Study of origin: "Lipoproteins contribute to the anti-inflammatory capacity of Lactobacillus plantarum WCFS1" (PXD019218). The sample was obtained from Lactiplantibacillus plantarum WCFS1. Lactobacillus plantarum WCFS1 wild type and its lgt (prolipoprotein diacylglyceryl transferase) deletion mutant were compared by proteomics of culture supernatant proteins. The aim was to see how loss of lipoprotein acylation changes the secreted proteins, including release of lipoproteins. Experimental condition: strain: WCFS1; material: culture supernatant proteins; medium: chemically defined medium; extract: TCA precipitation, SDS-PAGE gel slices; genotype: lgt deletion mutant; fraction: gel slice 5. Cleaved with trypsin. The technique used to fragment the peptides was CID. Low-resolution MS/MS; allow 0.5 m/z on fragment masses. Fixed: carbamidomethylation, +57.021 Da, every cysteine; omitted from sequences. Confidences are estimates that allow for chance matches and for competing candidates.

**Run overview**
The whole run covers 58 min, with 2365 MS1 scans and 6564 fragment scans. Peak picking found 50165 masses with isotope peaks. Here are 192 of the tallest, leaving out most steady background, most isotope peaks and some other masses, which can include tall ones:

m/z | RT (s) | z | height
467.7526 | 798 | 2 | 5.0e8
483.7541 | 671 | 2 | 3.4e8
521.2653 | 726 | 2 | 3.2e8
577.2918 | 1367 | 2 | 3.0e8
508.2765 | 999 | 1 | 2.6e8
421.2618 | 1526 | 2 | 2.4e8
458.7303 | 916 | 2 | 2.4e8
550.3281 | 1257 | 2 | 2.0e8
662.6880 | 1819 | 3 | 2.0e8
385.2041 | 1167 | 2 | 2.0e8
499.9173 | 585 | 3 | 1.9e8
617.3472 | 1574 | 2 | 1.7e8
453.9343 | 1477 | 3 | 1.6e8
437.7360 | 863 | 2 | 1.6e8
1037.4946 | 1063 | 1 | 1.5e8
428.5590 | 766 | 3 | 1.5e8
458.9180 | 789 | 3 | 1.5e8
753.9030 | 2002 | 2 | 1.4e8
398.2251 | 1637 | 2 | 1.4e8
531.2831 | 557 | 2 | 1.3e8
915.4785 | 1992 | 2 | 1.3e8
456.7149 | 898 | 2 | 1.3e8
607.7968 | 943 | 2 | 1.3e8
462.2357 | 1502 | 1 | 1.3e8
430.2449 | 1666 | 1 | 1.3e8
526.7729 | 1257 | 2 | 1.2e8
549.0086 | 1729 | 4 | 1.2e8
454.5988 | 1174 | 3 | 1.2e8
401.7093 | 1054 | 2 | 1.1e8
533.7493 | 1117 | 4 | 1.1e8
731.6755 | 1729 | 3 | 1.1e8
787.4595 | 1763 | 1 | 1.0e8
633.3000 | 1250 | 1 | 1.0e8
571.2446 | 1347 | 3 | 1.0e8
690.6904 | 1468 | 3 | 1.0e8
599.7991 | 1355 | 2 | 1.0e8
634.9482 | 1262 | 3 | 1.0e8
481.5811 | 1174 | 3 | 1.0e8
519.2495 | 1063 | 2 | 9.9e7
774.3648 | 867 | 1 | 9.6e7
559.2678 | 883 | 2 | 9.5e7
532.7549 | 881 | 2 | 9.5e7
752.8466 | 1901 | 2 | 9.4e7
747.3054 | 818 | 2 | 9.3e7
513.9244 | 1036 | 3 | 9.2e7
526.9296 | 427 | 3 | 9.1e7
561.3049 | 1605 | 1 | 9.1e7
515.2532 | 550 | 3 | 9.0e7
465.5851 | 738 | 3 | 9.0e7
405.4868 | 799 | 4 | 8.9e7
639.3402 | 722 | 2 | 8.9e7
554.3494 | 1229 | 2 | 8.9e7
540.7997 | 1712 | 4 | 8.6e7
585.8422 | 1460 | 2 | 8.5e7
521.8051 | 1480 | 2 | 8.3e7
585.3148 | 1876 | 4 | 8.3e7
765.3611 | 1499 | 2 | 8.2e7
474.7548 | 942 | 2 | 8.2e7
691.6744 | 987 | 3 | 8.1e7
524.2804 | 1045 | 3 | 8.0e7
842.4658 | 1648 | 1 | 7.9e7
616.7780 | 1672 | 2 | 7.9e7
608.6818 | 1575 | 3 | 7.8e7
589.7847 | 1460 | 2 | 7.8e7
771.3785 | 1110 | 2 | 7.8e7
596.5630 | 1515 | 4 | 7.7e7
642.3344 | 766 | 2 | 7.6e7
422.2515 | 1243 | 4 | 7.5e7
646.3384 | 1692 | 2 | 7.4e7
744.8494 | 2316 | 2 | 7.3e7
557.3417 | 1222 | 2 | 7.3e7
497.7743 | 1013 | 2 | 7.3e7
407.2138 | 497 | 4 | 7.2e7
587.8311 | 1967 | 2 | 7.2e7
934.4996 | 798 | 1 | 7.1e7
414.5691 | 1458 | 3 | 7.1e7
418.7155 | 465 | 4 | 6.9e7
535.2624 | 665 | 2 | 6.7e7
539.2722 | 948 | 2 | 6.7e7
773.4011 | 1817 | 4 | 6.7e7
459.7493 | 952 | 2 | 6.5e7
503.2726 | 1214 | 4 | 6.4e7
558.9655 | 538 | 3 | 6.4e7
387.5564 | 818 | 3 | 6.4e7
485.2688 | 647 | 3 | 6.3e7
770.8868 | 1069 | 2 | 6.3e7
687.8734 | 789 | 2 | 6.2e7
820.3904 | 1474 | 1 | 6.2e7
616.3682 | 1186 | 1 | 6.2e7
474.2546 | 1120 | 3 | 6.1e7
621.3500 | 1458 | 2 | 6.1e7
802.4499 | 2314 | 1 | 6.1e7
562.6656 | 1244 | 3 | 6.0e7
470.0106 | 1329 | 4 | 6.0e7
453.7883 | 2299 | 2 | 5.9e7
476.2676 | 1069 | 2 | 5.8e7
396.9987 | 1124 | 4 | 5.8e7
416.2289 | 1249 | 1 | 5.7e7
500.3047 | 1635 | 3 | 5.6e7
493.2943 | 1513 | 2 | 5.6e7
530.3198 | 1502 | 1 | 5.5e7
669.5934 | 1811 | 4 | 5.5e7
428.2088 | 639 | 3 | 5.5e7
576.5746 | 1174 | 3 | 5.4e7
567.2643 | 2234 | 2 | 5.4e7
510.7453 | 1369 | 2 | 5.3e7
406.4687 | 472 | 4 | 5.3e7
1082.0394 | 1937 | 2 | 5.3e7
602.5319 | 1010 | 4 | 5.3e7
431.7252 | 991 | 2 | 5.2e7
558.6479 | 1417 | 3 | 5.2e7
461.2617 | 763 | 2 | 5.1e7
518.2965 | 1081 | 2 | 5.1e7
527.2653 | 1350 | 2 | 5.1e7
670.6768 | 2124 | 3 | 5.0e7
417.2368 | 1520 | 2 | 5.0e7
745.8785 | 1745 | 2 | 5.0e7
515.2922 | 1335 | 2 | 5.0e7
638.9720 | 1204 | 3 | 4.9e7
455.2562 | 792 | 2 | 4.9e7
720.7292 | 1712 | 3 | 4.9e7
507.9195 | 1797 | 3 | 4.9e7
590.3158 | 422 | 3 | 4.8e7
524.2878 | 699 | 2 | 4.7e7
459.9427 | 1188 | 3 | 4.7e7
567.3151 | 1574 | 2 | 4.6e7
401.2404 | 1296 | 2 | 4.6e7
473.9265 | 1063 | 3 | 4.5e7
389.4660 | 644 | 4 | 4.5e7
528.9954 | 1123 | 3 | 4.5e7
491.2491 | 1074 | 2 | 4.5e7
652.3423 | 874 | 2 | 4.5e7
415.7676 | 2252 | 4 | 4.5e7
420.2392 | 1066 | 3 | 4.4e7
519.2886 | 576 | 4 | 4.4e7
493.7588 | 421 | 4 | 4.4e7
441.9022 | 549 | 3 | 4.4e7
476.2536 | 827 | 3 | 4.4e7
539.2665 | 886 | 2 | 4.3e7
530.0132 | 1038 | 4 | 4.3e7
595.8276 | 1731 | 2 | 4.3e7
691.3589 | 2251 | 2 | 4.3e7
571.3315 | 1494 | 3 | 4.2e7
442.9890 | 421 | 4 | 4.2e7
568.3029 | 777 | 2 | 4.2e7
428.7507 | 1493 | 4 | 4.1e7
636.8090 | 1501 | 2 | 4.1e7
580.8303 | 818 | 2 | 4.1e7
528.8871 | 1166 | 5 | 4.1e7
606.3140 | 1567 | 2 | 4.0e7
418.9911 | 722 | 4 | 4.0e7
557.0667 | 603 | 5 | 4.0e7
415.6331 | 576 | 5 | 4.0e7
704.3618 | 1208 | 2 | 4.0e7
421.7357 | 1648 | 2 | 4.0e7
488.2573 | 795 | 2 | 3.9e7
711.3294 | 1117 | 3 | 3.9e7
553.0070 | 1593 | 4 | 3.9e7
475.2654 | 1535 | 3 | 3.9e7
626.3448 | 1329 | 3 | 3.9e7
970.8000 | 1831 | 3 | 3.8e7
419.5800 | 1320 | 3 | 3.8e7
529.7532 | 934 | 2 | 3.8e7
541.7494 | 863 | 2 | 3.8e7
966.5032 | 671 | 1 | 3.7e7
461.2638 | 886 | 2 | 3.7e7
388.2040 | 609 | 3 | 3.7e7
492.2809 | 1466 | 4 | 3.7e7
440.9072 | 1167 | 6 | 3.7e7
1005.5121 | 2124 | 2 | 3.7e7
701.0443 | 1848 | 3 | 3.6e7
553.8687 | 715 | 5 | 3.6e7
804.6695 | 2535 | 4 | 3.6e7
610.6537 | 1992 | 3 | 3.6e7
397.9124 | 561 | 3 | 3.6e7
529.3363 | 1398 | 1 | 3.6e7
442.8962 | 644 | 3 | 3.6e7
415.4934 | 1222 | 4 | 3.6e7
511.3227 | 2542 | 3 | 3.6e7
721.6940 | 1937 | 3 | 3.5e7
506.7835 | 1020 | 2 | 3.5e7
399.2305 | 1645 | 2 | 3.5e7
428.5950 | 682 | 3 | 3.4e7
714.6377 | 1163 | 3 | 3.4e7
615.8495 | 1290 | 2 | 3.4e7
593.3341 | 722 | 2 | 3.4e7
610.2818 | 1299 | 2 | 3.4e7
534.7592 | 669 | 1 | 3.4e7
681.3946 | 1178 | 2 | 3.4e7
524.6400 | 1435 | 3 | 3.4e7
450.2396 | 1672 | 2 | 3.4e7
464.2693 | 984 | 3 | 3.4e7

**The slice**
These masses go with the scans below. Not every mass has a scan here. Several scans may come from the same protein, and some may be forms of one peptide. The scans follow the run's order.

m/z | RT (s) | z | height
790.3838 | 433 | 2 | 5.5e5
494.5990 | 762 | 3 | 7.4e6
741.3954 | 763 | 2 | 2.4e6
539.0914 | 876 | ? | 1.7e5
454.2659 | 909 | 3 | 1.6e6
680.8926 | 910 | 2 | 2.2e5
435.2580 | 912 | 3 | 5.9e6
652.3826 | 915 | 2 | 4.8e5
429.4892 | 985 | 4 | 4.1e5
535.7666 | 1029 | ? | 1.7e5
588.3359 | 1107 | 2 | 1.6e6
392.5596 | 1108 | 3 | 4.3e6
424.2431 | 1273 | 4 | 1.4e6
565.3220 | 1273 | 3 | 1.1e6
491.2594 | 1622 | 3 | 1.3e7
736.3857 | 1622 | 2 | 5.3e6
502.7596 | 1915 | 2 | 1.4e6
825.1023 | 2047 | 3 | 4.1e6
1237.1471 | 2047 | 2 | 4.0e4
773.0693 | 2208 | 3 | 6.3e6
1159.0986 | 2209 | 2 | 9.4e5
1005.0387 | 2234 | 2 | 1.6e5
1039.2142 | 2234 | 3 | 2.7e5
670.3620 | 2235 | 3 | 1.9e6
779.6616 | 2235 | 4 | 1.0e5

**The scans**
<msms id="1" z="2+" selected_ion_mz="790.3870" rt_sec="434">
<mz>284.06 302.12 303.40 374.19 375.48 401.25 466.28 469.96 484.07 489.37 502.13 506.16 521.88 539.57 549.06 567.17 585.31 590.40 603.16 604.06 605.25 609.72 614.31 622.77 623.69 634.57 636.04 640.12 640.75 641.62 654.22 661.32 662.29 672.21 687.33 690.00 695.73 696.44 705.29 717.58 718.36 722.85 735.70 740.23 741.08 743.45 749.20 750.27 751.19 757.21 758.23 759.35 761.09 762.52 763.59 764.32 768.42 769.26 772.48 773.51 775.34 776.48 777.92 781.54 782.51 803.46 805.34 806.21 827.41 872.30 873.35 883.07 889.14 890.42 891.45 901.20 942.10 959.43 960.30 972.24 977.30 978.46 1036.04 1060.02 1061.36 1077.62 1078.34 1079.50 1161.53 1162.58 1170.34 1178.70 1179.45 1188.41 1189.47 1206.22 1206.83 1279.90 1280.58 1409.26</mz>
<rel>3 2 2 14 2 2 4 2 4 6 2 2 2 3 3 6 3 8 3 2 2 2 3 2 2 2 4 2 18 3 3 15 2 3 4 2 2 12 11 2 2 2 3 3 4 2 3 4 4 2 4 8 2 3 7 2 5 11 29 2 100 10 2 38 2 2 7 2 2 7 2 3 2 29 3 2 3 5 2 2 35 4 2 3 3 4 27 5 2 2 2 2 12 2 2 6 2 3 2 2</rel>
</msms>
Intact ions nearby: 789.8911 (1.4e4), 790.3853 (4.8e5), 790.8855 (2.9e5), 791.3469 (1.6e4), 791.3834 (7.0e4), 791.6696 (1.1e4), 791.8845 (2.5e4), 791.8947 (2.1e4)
Annotated peaks: 374.19 -> y3 +AKR, 661.32 -> y6 +ATD, 775.34 -> y7 +N, 890.42 -> y8 +N[+0.9840], 977.30 -> y9 +S, 1078.34 -> y10 +T, 1179.45 -> y11 +T, 1280.58 -> y12 +T, 640.75 -> y12++, 705.29 -> y13++ +Q[+0.9840], 502.13 -> b5, 603.16 -> b6 +T, 805.34 -> b8 +SN[+0.9840], 758.23 -> y7-NH3, 872.30 -> y8-H2O, 959.43 -> y9-H2O, 1061.36 -> y10-NH3, 696.44 -> y13-H2O++, 484.07 -> b5-H2O, 585.31 -> b6-H2O, 672.21 -> b7-H2O, 972.24 -> b10-H2O, 1188.41 -> b12-H2O, 590.40 -> y5 or y11++, 781.54 -> p-H2O++, 662.29 -> y6 isotope, 776.48 -> y7 isotope, 806.21 -> b8 isotope, 978.46 -> y9 isotope, 1079.50 -> y10 isotope
Peptide matches:
  VAQ[+0.9840]TTTSN[+0.9840]NATDAKR - 80%
  VAQ[+0.9840]TTTSNN[+0.9840]ATDAKR - 20%
These differ only in where the modification sits.
From: Cystathionine ABC transporter, substrate binding protein (lp_3214, F9UTB8)

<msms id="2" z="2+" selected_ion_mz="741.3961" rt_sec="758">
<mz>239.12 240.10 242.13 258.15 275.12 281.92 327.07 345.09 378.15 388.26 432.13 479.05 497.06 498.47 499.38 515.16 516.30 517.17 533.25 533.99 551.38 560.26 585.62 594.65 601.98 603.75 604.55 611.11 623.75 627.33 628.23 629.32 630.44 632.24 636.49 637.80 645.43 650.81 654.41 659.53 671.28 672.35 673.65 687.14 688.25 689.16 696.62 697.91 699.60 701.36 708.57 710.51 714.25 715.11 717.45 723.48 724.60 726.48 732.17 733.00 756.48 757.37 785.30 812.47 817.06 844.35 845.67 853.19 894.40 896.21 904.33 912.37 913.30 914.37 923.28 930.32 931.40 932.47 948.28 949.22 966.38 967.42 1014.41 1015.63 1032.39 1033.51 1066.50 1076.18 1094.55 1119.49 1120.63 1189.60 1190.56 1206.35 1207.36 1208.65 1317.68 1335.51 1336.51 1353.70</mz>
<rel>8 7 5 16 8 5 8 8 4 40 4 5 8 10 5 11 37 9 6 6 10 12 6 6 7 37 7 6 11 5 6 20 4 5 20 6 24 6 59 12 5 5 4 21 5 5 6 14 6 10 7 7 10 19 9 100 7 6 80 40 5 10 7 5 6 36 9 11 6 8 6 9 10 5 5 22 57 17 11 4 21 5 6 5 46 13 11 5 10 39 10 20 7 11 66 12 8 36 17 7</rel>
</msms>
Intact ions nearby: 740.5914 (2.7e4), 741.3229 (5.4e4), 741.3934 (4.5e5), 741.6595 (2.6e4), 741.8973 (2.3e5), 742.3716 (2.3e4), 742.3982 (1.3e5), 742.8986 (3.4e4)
Annotated peaks: 275.12 -> y2 +QK, 388.26 -> y3 +L, 516.30 -> y4 +K, 629.32 -> y5 +L, 757.37 -> y6 +Q, 844.35 -> y7 +S, 931.40 -> y8 +S, 1032.39 -> y9 +T, 1119.49 -> y10 +S, 560.26 -> y10++, 1206.35 -> y11 +S, 603.75 -> y11++, 654.41 -> y12++ +T, 697.91 -> y13++ +S, 853.19 -> b9, 966.38 -> b10 +L, 1094.55 -> b11 +K, 1207.36 -> b12 +L, 1335.51 -> b13 +Q, 1014.41 -> y9-H2O, 645.43 -> y12-H2O++, 345.09 -> b4-H2O, 432.13 -> b5-H2O, 948.28 -> b10-H2O, 258.15 -> b3-H2O or y2-NH3, 551.38 -> y10-H2O++ or b6, 1189.60 -> b12-H2O or y11-NH3, 732.17 -> p-H2O++, 517.17 -> y4 isotope, 630.44 -> y5 isotope, 932.47 -> y8 isotope, 967.42 -> b10 isotope, 1033.51 -> y9 isotope, 1120.63 -> y10 isotope, 1336.51 -> b13 isotope
Peptide matches:
  SSTSSTSSQLKLQK - 99%
From: Cystathionine ABC transporter, substrate binding protein (lp_3214, F9UTB8)

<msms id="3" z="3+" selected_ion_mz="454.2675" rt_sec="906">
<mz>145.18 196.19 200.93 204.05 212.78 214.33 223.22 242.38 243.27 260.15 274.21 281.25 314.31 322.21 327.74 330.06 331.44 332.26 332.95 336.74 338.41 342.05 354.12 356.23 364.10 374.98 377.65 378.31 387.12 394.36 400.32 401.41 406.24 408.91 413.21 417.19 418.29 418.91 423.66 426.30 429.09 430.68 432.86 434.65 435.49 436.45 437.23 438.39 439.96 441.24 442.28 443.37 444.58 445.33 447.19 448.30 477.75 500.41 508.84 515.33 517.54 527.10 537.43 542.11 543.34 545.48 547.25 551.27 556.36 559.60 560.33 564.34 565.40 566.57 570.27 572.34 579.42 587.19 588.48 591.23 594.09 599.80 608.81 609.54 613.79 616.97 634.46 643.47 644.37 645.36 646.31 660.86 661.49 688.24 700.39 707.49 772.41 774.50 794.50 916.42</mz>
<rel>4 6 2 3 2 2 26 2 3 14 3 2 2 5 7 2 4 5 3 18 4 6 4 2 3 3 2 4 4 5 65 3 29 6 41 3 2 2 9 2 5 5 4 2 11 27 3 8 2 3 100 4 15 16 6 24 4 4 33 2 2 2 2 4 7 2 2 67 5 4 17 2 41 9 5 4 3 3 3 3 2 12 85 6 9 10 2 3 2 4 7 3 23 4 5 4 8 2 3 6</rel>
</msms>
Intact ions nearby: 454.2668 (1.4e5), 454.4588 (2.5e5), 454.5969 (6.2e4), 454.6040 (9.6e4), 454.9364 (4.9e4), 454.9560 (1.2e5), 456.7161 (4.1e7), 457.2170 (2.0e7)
Annotated peaks: 332.26 -> y3 +KGK, 445.33 -> y4 +I, 223.22 -> y4++, 560.33 -> y5 +D, 661.49 -> y6 +T, 774.50 -> y7 +I, 508.84 -> y9++ +NK, 565.40 -> y10++ +I, 608.81 -> y11++ +S, 435.49 -> y12+++ +S, 145.18 -> b2 +GS, 700.39 -> b7, 916.42 -> b9 +TD, 442.28 -> b5-NH3, 599.80 -> y11-H2O++ or b12-NH3++, 448.30 -> p-H2O+++, 443.37 -> b5-NH3 isotope
Peptide matches:
  GSSINKITDIKGK - 99%
From: Cystathionine ABC transporter, substrate binding protein (lp_3214, F9UTB8)

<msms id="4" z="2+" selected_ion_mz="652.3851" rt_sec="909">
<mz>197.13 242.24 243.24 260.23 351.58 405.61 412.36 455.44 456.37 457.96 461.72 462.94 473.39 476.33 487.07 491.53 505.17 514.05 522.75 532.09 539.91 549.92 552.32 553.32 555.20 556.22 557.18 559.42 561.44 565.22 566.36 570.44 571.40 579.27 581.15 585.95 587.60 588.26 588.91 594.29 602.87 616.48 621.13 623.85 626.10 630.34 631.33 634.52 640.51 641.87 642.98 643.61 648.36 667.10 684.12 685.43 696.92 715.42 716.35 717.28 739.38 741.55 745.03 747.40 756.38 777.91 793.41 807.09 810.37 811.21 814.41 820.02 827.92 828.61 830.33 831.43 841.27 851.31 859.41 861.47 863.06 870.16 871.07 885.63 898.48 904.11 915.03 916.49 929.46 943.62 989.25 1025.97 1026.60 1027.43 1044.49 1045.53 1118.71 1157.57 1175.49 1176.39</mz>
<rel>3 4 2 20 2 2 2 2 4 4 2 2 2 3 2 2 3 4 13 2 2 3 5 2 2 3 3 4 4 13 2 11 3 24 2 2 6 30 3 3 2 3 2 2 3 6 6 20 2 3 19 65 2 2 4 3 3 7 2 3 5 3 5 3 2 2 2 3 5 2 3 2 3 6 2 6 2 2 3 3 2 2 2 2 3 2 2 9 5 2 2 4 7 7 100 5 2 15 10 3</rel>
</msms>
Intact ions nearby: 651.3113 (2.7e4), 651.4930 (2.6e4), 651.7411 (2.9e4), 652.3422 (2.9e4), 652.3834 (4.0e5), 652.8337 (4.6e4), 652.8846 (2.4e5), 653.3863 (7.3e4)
Annotated peaks: 260.23 -> y2 +IK, 476.33 -> y4 +TD, 831.43 -> y7 +NKI, 1118.71 -> y10 +SSI, 1175.49 -> y11 +G, 588.26 -> y11++, 715.42 -> b7, 828.61 -> b8 +I, 929.46 -> b9 +T, 1044.49 -> b10 +D, 522.75 -> b10++, 1157.57 -> b11 +I, 242.24 -> y2-H2O, 814.41 -> y7-NH3, 810.37 -> b8-H2O, 1026.60 -> b10-H2O, 1027.43 -> b10-NH3, 570.44 -> b6-NH3 or b11-H2O++, 579.27 -> b11++ or y11-H2O++, 643.61 -> p-H2O++, 716.35 -> b7 isotope, 811.21 -> b8-H2O isotope, 1045.53 -> b10 isotope, 1176.39 -> y11 isotope
Peptide matches:
  KGSSINKITDIK - 99%
From: Cystathionine ABC transporter, substrate binding protein (lp_3214, F9UTB8)

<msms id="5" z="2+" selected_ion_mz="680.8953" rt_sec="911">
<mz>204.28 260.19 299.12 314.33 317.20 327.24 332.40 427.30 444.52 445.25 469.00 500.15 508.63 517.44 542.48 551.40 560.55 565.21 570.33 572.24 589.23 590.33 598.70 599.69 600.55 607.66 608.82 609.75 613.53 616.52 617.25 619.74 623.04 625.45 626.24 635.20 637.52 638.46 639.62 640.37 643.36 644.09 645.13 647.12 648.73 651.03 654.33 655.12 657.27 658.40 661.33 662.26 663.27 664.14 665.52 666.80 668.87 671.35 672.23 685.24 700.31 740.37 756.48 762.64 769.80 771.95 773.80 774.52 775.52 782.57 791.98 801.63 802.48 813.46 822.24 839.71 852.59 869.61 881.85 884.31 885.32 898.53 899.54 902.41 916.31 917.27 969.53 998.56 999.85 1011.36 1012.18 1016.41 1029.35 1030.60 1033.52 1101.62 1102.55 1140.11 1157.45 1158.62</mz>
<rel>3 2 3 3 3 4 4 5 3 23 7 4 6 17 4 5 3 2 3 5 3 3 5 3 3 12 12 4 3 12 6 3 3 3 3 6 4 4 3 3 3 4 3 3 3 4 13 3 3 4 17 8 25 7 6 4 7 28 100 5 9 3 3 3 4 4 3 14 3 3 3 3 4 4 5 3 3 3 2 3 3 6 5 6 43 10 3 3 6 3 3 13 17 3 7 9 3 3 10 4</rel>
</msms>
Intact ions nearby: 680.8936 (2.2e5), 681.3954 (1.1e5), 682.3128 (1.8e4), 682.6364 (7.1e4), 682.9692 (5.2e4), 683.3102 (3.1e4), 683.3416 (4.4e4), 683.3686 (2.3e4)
The same neutral mass as scan 3, in a different charge state and at about the same time. The peaks in common include that scan's b7, b9, y4, y6 and y7.
Annotated peaks: 445.25 -> y4, 661.33 -> y6 +TD, 774.52 -> y7 +I, 902.41 -> y8 +K, 1016.41 -> y9 +N, 700.31 -> b7, 916.31 -> b9 +TD, 1029.35 -> b10 +I, 1157.45 -> b11 +K, 607.66 -> b12++ +G, 998.56 -> y9-H2O, 1011.36 -> b10-H2O, 662.26 -> y6 isotope, 775.52 -> y7 isotope, 917.27 -> b9 isotope, 1158.62 -> b11 isotope
Peptide matches:
  GSSINKITDIKGK - 99%
From: Cystathionine ABC transporter, substrate binding protein (lp_3214, F9UTB8)

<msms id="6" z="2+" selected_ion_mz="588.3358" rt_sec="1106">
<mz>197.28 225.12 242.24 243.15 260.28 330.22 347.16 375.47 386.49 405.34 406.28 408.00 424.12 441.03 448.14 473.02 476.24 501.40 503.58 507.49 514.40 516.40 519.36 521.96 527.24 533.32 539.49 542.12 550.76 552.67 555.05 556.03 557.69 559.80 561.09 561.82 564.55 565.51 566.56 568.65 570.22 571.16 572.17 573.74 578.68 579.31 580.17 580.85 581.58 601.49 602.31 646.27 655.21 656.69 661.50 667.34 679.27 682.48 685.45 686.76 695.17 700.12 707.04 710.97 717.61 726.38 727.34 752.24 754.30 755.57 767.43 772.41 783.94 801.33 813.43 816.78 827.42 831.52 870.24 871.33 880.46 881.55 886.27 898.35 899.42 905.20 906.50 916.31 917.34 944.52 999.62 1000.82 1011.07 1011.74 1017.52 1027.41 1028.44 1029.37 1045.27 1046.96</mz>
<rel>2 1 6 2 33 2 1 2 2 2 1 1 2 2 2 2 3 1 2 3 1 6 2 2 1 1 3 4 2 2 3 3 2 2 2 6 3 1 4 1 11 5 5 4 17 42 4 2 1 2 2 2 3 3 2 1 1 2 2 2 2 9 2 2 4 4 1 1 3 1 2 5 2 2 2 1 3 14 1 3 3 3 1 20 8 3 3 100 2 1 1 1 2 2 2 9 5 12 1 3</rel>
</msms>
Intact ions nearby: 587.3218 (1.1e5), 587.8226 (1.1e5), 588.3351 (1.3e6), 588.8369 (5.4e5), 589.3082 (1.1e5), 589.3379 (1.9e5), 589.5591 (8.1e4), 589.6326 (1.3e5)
Against scan 4, this peptide measures about 128.10 Da lighter. Recurring here: scan 4's y2, y4 and y7. Moved by the same mass: that scan's b8 to 700.12 (b7 here), b9 to 801.33 (b8 here), b10 to 916.31 (b9 here), b11 to 1029.37 (b10 here).
Annotated peaks: 260.28 -> y2 +IK, 476.24 -> y4 +TD, 831.52 -> y7 +NKI, 516.40 -> y9++ +SI, 559.80 -> y10++ +S, 700.12 -> b7, 801.33 -> b8 +T, 916.31 -> b9 +D, 1029.37 -> b10 +I, 570.22 -> b6-NH3, 682.48 -> b7-H2O, 898.35 -> b9-H2O, 579.31 -> p-H2O++, 917.34 -> b9 isotope
Peptide matches:
  GSSINKITDIK - 99%
From: Cystathionine ABC transporter, substrate binding protein (lp_3214, F9UTB8)

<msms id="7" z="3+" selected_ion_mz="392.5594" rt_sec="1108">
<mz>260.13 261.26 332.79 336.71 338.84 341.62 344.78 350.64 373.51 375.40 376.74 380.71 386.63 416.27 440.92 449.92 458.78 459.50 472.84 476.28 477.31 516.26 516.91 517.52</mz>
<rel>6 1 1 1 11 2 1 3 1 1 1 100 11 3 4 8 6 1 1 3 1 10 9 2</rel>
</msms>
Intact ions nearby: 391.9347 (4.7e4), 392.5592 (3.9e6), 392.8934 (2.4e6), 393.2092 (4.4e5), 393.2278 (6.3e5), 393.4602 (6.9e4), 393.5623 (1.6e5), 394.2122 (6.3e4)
Same neutral mass as scan 6, at another charge and at about the same time. The peaks in common include that scan's y2, y4 and y9++.
Annotated peaks: 260.13 -> y2 +IK, 476.28 -> y4 +TD, 416.27 -> y7++ +NKI, 516.26 -> y9++ +SI, 458.78 -> b9++, 386.63 -> p-H2O+++, 477.31 -> y4 isotope
Peptide matches:
  GSSINKITDIK - 99%
From: Cystathionine ABC transporter, substrate binding protein (lp_3214, F9UTB8)

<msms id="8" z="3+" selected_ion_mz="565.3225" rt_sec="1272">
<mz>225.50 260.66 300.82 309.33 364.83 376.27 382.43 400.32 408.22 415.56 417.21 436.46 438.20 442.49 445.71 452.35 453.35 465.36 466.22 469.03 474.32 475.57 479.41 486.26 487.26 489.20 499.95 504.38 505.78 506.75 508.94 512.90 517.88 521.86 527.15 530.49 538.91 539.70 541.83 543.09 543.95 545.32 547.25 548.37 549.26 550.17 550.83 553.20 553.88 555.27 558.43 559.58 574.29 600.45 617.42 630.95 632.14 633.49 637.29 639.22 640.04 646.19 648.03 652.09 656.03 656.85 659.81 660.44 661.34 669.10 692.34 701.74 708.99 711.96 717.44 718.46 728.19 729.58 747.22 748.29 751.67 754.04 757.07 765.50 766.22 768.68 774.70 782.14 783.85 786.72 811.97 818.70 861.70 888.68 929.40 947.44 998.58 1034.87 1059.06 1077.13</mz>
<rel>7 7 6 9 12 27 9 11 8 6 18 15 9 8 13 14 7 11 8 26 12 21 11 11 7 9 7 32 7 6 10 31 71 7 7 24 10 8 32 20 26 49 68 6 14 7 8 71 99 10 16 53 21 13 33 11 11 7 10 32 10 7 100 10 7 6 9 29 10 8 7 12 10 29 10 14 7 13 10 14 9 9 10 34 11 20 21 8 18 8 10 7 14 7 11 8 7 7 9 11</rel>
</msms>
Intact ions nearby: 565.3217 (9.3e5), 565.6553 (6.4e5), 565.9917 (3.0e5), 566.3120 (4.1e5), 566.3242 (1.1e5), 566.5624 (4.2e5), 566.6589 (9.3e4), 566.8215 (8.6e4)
Annotated peaks: 376.27 -> y3 +TQK, 504.38 -> y4 +K, 617.42 -> y5 +I, 309.33 -> y5++, 445.71 -> y8++ +GSE, 947.44 -> y9 +G, 517.88 -> y10++ +S, 574.29 -> y11++ +I, 648.03 -> y12++ +F, 711.96 -> y13++ +K, 768.68 -> y14++ +L, 512.90 -> y14+++, 811.97 -> y15++ +S, 541.83 -> y15+++, 400.32 -> b4, 547.25 -> b5 +F, 660.44 -> b6 +I, 659.81 -> b13++, 774.70 -> b15++ +TQ, 765.50 -> b15-H2O++, 559.58 -> p-H2O+++, 548.37 -> b5 isotope, 661.34 -> b6 isotope
Peptide matches:
  ASLKFISGGSEIKTQK - 99%
From: Cystathionine ABC transporter, substrate binding protein (lp_3214, F9UTB8)

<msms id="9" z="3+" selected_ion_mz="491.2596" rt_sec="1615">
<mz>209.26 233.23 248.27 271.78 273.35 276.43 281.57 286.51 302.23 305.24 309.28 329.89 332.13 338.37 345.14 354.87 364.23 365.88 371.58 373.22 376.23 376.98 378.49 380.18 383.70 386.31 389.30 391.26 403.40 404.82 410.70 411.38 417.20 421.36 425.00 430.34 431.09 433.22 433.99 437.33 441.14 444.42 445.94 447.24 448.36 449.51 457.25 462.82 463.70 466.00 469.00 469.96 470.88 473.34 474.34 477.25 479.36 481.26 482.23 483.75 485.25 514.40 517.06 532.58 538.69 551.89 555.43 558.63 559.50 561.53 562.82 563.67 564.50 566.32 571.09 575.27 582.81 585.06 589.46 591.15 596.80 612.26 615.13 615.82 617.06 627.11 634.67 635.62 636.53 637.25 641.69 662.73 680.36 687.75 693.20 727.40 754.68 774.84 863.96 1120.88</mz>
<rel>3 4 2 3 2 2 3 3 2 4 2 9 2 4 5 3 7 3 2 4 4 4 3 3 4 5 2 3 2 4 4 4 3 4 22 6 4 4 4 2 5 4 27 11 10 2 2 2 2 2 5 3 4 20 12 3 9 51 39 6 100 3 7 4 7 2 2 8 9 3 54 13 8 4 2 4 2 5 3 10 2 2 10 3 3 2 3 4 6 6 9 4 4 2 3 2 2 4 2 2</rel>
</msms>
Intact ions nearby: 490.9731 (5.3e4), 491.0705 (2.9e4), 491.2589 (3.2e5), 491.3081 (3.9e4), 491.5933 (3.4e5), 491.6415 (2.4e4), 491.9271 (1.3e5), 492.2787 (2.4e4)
Annotated peaks: 445.94 -> y7++, 481.26 -> y8++ +A, 562.82 -> y9++ +Y, 425.00 -> y10+++ +F, 615.13 -> b10++
Peptide matches:
  EAFYAYLKQNPK - 90%
From: Cystathionine ABC transporter, substrate binding protein (lp_3214, F9UTB8)

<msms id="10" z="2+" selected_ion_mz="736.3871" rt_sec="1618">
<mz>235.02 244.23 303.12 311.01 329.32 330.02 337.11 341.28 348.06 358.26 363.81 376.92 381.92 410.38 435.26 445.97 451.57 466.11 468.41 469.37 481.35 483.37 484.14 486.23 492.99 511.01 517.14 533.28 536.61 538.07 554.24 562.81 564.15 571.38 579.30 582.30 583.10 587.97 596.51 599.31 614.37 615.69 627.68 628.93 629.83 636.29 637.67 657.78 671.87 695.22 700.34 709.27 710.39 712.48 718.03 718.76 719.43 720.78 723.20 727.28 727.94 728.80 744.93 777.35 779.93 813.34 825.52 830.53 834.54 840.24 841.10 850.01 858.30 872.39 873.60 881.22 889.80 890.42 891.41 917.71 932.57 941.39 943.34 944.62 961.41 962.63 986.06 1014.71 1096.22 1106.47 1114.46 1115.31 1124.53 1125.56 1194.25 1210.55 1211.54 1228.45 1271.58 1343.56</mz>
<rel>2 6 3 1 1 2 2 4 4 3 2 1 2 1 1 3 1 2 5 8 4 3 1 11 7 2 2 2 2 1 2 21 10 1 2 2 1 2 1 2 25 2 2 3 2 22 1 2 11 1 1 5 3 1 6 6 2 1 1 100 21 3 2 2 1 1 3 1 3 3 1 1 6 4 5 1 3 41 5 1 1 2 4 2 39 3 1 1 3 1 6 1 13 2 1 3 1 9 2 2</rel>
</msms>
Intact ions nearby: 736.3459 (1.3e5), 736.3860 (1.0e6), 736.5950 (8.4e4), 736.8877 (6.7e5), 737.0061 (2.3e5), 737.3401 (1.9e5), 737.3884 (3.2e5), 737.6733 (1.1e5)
Annotated peaks: 244.23 -> y2 +PK, 358.26 -> y3 +N, 486.23 -> y4 +Q, 614.37 -> y5 +K, 890.42 -> y7 +YL, 961.41 -> y8 +A, 481.35 -> y8++, 1124.53 -> y9 +Y, 562.81 -> y9++, 1271.58 -> y10 +F, 636.29 -> y10++, 671.87 -> y11++ +A, 348.06 -> b3 +EAF, 582.30 -> b5 +YA, 858.30 -> b7 +YL, 1114.46 -> b9 +KQ, 1228.45 -> b10 +N, 872.39 -> y7-H2O, 492.99 -> b4-H2O, 564.15 -> b5-H2O, 840.24 -> b7-H2O, 1210.55 -> b10-H2O, 554.24 -> a5, 841.10 -> b7-H2O isotope, 891.41 -> y7 isotope, 1115.31 -> b9 isotope, 1125.56 -> y9 isotope
Peptide matches:
  EAFYAYLKQNPK - 99%
From: Cystathionine ABC transporter, substrate binding protein (lp_3214, F9UTB8)

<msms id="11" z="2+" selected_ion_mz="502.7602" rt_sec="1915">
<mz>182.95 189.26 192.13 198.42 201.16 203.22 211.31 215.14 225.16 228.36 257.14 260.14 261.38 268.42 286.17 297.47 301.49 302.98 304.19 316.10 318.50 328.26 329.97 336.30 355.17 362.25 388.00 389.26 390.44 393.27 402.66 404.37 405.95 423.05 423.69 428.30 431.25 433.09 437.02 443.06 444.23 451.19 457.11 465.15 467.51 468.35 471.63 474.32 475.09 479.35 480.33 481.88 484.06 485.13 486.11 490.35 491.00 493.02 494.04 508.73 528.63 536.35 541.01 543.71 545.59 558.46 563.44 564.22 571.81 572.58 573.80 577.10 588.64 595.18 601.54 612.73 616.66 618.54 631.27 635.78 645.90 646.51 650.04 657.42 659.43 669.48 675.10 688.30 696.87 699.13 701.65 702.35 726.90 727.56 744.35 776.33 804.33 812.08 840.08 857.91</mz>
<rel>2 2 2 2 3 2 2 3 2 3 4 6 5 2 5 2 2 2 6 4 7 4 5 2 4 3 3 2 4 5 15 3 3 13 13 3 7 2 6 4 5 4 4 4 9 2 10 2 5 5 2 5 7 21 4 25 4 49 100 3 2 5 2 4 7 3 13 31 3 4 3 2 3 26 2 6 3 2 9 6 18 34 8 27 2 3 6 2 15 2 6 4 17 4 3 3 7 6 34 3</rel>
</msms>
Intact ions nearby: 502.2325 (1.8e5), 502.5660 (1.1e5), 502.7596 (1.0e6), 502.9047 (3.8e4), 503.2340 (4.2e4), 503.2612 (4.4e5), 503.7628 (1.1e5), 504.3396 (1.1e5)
Against scan 10, the neutral mass is about 467.25 Da lighter. Shifted by that mass, divided by the ion's charge: scan 10's y7 to 423.05 (y3 here), y9 to 657.42 (y5 here), y10 to 804.33 (y6 here), y10++ to 402.66 (y6++ here).
Annotated peaks: 260.14 -> y2 +LK, 423.05 -> y3 +Y, 657.42 -> y5 +YA, 804.33 -> y6 +F, 402.66 -> y6++, 182.95 -> b2-H2O, 329.97 -> b3-H2O, 564.22 -> b5-H2O
Peptide matches:
  EAFYAYLK - 99%
From: Cystathionine ABC transporter, substrate binding protein (lp_3214, F9UTB8)

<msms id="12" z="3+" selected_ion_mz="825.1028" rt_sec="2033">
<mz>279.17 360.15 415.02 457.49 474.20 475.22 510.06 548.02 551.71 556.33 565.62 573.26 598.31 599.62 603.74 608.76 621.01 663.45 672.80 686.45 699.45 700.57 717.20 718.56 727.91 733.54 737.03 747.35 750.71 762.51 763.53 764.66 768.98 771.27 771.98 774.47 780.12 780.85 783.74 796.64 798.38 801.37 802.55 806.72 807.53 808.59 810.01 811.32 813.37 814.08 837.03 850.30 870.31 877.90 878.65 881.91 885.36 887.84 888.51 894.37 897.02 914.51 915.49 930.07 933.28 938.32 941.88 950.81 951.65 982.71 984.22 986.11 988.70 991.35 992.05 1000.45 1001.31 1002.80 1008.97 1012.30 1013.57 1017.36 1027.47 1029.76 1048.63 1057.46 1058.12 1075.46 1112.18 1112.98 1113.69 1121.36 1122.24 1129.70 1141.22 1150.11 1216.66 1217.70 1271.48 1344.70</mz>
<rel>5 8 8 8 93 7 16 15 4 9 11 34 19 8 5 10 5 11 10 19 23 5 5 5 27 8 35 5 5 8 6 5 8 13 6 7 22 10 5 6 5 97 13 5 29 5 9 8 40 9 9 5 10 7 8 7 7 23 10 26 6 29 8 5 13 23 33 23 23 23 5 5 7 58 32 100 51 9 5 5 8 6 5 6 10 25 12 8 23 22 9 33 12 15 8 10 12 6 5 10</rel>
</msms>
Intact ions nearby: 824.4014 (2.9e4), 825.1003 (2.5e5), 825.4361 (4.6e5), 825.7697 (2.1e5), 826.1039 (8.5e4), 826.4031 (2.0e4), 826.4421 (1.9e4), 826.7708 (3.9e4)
Annotated peaks: 360.15 -> y3 +QGR, 474.20 -> y4 +N, 573.26 -> y5 +V, 686.45 -> y6 +L, 801.37 -> y7 +D, 914.51 -> y8 +I, 1129.70 -> y10 +QS, 887.84 -> y16++, 938.32 -> y17++ +T, 598.31 -> b6, 699.45 -> b7 +T, 1216.66 -> b12, 608.76 -> b12++, 1344.70 -> b13 +Q, 672.80 -> b13++, 737.03 -> b14++ +Q, 837.03 -> b16++ +SI, 894.37 -> b17++ +D, 950.81 -> b18++ +L, 1000.45 -> b19++ +V, 1057.46 -> b20++ +N, 1121.36 -> b21++ +Q, 727.91 -> b14-H2O++, 941.88 -> b18-H2O++, 1048.63 -> b20-H2O++, 1150.11 -> b22++ or y22-H2O++, 475.22 -> y4 isotope, 700.57 -> b7 isotope, 802.55 -> y7 isotope, 915.49 -> y8 isotope, 1217.70 -> b12 isotope
Peptide matches:
  RLGATVTPTDGFQQSIDLVNQGR - 99%
From: Cystathionine ABC transporter, substrate binding protein (lp_3214, F9UTB8)

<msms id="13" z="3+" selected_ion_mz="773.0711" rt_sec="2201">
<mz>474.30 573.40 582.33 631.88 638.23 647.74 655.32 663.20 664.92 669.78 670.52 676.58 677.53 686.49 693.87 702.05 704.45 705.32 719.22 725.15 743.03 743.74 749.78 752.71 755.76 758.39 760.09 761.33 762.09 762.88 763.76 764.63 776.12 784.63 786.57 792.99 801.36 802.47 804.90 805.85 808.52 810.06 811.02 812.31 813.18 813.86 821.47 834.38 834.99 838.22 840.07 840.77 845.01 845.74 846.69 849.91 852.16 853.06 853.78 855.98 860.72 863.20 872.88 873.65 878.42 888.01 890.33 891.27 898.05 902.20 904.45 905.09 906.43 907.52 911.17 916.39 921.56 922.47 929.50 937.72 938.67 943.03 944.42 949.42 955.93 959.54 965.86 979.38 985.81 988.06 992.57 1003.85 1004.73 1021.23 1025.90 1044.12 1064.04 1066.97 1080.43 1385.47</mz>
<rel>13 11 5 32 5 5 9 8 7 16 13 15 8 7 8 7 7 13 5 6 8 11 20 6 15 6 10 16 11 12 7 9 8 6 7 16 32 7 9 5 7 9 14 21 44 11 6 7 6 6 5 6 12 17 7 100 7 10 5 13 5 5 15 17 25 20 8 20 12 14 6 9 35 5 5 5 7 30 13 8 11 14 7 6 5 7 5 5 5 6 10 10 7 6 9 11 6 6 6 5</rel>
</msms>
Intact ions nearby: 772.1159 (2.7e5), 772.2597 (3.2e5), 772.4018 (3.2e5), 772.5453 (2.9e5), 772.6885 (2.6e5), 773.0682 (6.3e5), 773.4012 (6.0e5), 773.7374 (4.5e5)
Compared with scan 12, this peptide measures about 156.10 Da lighter. The peaks in common include that scan's y4, y5, y6, y7, y16++ and y17++. Moved by the same mass, divided by the ion's charge: that scan's b18++ to 872.88 (b17++ here), b19++ to 922.47 (b18++ here).
Annotated peaks: 474.30 -> y4, 573.40 -> y5 +V, 686.49 -> y6 +L, 801.36 -> y7 +D, 888.01 -> y16++, 938.67 -> y17++ +T, 988.06 -> y18++ +V, 872.88 -> b17++, 922.47 -> b18++ +V, 802.47 -> y7 isotope
Peptide matches:
  LGATVTPTDGFQQSIDLVNQGR - 90%
From: Cystathionine ABC transporter, substrate binding protein (lp_3214, F9UTB8)

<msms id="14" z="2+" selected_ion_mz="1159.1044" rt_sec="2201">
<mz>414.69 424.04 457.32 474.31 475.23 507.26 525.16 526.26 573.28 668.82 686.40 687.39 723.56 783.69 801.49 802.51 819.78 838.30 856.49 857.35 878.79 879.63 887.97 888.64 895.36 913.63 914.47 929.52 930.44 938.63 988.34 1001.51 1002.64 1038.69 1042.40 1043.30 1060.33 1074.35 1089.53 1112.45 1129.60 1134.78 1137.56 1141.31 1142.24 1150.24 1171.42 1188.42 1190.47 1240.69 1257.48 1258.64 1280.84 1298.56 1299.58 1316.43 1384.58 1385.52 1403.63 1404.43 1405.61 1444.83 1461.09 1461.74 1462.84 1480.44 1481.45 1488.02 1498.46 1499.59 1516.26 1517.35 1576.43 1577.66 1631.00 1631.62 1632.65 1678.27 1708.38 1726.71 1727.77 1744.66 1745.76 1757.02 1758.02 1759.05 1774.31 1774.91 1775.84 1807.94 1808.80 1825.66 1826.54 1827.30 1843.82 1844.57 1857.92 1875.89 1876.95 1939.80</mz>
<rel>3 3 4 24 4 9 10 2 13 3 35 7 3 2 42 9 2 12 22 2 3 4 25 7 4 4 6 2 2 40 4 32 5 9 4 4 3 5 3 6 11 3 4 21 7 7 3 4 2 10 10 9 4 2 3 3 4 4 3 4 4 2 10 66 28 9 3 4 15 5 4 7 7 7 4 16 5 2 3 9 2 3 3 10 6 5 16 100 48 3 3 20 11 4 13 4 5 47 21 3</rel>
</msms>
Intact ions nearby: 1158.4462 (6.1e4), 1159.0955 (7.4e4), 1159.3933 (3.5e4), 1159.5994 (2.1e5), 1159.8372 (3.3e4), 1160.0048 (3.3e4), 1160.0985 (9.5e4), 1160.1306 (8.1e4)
Same neutral mass as scan 13, in a different charge state and at about the same time. Shared peaks include that scan's y4, y5, y6, y7, y16++ and y17++.
Annotated peaks: 474.31 -> y4, 573.28 -> y5 +V, 686.40 -> y6 +L, 801.49 -> y7 +D, 914.47 -> y8 +I, 1001.51 -> y9 +S, 1129.60 -> y10 +Q, 1257.48 -> y11 +Q, 1461.74 -> y13 +GF, 1774.91 -> y16 +PTD, 887.97 -> y16++, 1875.89 -> y17 +T, 938.63 -> y17++, 1038.69 -> y19++ +TV, 856.49 -> b9, 1403.63 -> b14, 1843.82 -> b18, 1240.69 -> y11-NH3, 1857.92 -> y17-H2O, 525.16 -> b6-H2O, 838.30 -> b9-H2O, 895.36 -> b10-H2O, 1298.56 -> b13-H2O, 1299.58 -> b13-NH3, 1726.71 -> b17-H2O, 1150.24 -> p-H2O++, 475.23 -> y4 isotope, 687.39 -> y6 isotope, 802.51 -> y7 isotope, 857.35 -> b9 isotope, 1002.64 -> y9 isotope, 1258.64 -> y11 isotope, 1404.43 -> b14 isotope, 1462.84 -> y13 isotope, 1775.84 -> y16 isotope, 1876.95 -> y17 isotope
Peptide matches:
  LGATVTPTDGFQQSIDLVNQGR - 99%
From: Cystathionine ABC transporter, substrate binding protein (lp_3214, F9UTB8)

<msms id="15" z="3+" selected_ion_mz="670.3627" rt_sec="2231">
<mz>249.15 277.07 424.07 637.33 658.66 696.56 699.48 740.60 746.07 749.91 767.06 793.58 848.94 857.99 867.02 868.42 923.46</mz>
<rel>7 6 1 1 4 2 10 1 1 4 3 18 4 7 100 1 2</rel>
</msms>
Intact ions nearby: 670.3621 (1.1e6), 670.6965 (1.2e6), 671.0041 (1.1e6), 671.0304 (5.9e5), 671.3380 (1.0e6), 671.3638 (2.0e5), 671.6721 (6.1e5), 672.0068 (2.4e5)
Annotated peaks: 699.48 -> y12++, 749.91 -> y13++ +T, 793.58 -> y14++ +S, 867.02 -> y15++ +F, 277.07 -> b2 +YL, 857.99 -> y15-H2O++, 249.15 -> a2
Peptide matches:
  YLFSTPYIYSKSELAVK - 90%
From: Cystathionine ABC transporter, substrate binding protein (lp_3214, F9UTB8)

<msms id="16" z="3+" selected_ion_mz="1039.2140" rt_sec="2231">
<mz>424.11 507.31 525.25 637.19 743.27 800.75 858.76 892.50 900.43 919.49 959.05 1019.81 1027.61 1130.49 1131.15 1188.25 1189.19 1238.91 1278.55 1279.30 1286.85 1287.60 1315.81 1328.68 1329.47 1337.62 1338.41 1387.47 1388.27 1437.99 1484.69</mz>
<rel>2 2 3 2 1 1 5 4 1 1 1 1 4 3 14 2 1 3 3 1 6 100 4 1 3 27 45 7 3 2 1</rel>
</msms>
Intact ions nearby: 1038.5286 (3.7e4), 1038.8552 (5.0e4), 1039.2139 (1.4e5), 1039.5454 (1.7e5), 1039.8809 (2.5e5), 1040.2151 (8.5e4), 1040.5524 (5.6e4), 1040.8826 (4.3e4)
Relative to scan 13, the neutral mass is about 798.43 Da heavier. Moved by the same mass, divided by the ion's charge: that scan's y16++ to 1287.60 (y24++ here), y17++ to 1337.62 (y25++ here), y18++ to 1387.47 (y26++ here).
Annotated peaks: 1130.49 -> y21++, 1188.25 -> y22++ +D, 1238.91 -> y23++ +T, 1287.60 -> y24++ +P, 858.76 -> y24+++, 1337.62 -> y25++ +T, 1387.47 -> y26++ +V, 525.25 -> b6-H2O
Peptide matches:
  LGATVTPTDGFQQSIDLVNQGRVAGTINSR - 90%
From: Cystathionine ABC transporter, substrate binding protein (lp_3214, F9UTB8)

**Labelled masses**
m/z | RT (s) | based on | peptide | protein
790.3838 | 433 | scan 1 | VAQ[+0.9840]TTTSN[+0.9840]NATDAKR (site uncertain) | Cystathionine ABC transporter, substrate binding protein (F9UTB8)
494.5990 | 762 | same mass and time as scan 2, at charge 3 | SSTSSTSSQLKLQK | Cystathionine ABC transporter, substrate binding protein (F9UTB8)
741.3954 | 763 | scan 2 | SSTSSTSSQLKLQK | Cystathionine ABC transporter, substrate binding protein (F9UTB8)
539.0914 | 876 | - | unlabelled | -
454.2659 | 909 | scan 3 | GSSINKITDIKGK | Cystathionine ABC transporter, substrate binding protein (F9UTB8)
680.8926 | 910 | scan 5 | GSSINKITDIKGK | Cystathionine ABC transporter, substrate binding protein (F9UTB8)
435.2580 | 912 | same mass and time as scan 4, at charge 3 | KGSSINKITDIK | Cystathionine ABC transporter, substrate binding protein (F9UTB8)
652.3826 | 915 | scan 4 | KGSSINKITDIK | Cystathionine ABC transporter, substrate binding protein (F9UTB8)
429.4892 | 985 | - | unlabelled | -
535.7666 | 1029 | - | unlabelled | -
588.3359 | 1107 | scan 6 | GSSINKITDIK | Cystathionine ABC transporter, substrate binding protein (F9UTB8)
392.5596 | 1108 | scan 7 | GSSINKITDIK | Cystathionine ABC transporter, substrate binding protein (F9UTB8)
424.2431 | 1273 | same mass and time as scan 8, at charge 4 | ASLKFISGGSEIKTQK | Cystathionine ABC transporter, substrate binding protein (F9UTB8)
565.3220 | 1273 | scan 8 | ASLKFISGGSEIKTQK | Cystathionine ABC transporter, substrate binding protein (F9UTB8)
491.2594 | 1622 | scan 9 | EAFYAYLKQNPK | Cystathionine ABC transporter, substrate binding protein (F9UTB8)
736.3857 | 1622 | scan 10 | EAFYAYLKQNPK | Cystathionine ABC transporter, substrate binding protein (F9UTB8)
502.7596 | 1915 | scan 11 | EAFYAYLK | Cystathionine ABC transporter, substrate binding protein (F9UTB8)
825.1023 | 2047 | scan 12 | RLGATVTPTDGFQQSIDLVNQGR | Cystathionine ABC transporter, substrate binding protein (F9UTB8)
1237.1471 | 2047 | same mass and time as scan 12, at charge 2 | RLGATVTPTDGFQQSIDLVNQGR | Cystathionine ABC transporter, substrate binding protein (F9UTB8)
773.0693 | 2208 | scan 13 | LGATVTPTDGFQQSIDLVNQGR | Cystathionine ABC transporter, substrate binding protein (F9UTB8)
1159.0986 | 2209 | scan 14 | LGATVTPTDGFQQSIDLVNQGR | Cystathionine ABC transporter, substrate binding protein (F9UTB8)
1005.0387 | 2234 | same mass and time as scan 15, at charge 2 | YLFSTPYIYSKSELAVK | Cystathionine ABC transporter, substrate binding protein (F9UTB8)
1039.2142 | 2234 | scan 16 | LGATVTPTDGFQQSIDLVNQGRVAGTINSR | Cystathionine ABC transporter, substrate binding protein (F9UTB8)
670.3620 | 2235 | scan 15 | YLFSTPYIYSKSELAVK | Cystathionine ABC transporter, substrate binding protein (F9UTB8)
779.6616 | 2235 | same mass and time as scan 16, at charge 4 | LGATVTPTDGFQQSIDLVNQGRVAGTINSR | Cystathionine ABC transporter, substrate binding protein (F9UTB8)

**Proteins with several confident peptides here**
- Scans 1, 2, 3, 4, 5, 6, 7, 8, 9, 10, 11, 12, 13, 14, 15 and 16: 12 peptides of Cystathionine ABC transporter, substrate binding protein (lp_3214, F9UTB8). These scans cover residues 32-45, 123-153 and 155-227 of its 271 residues.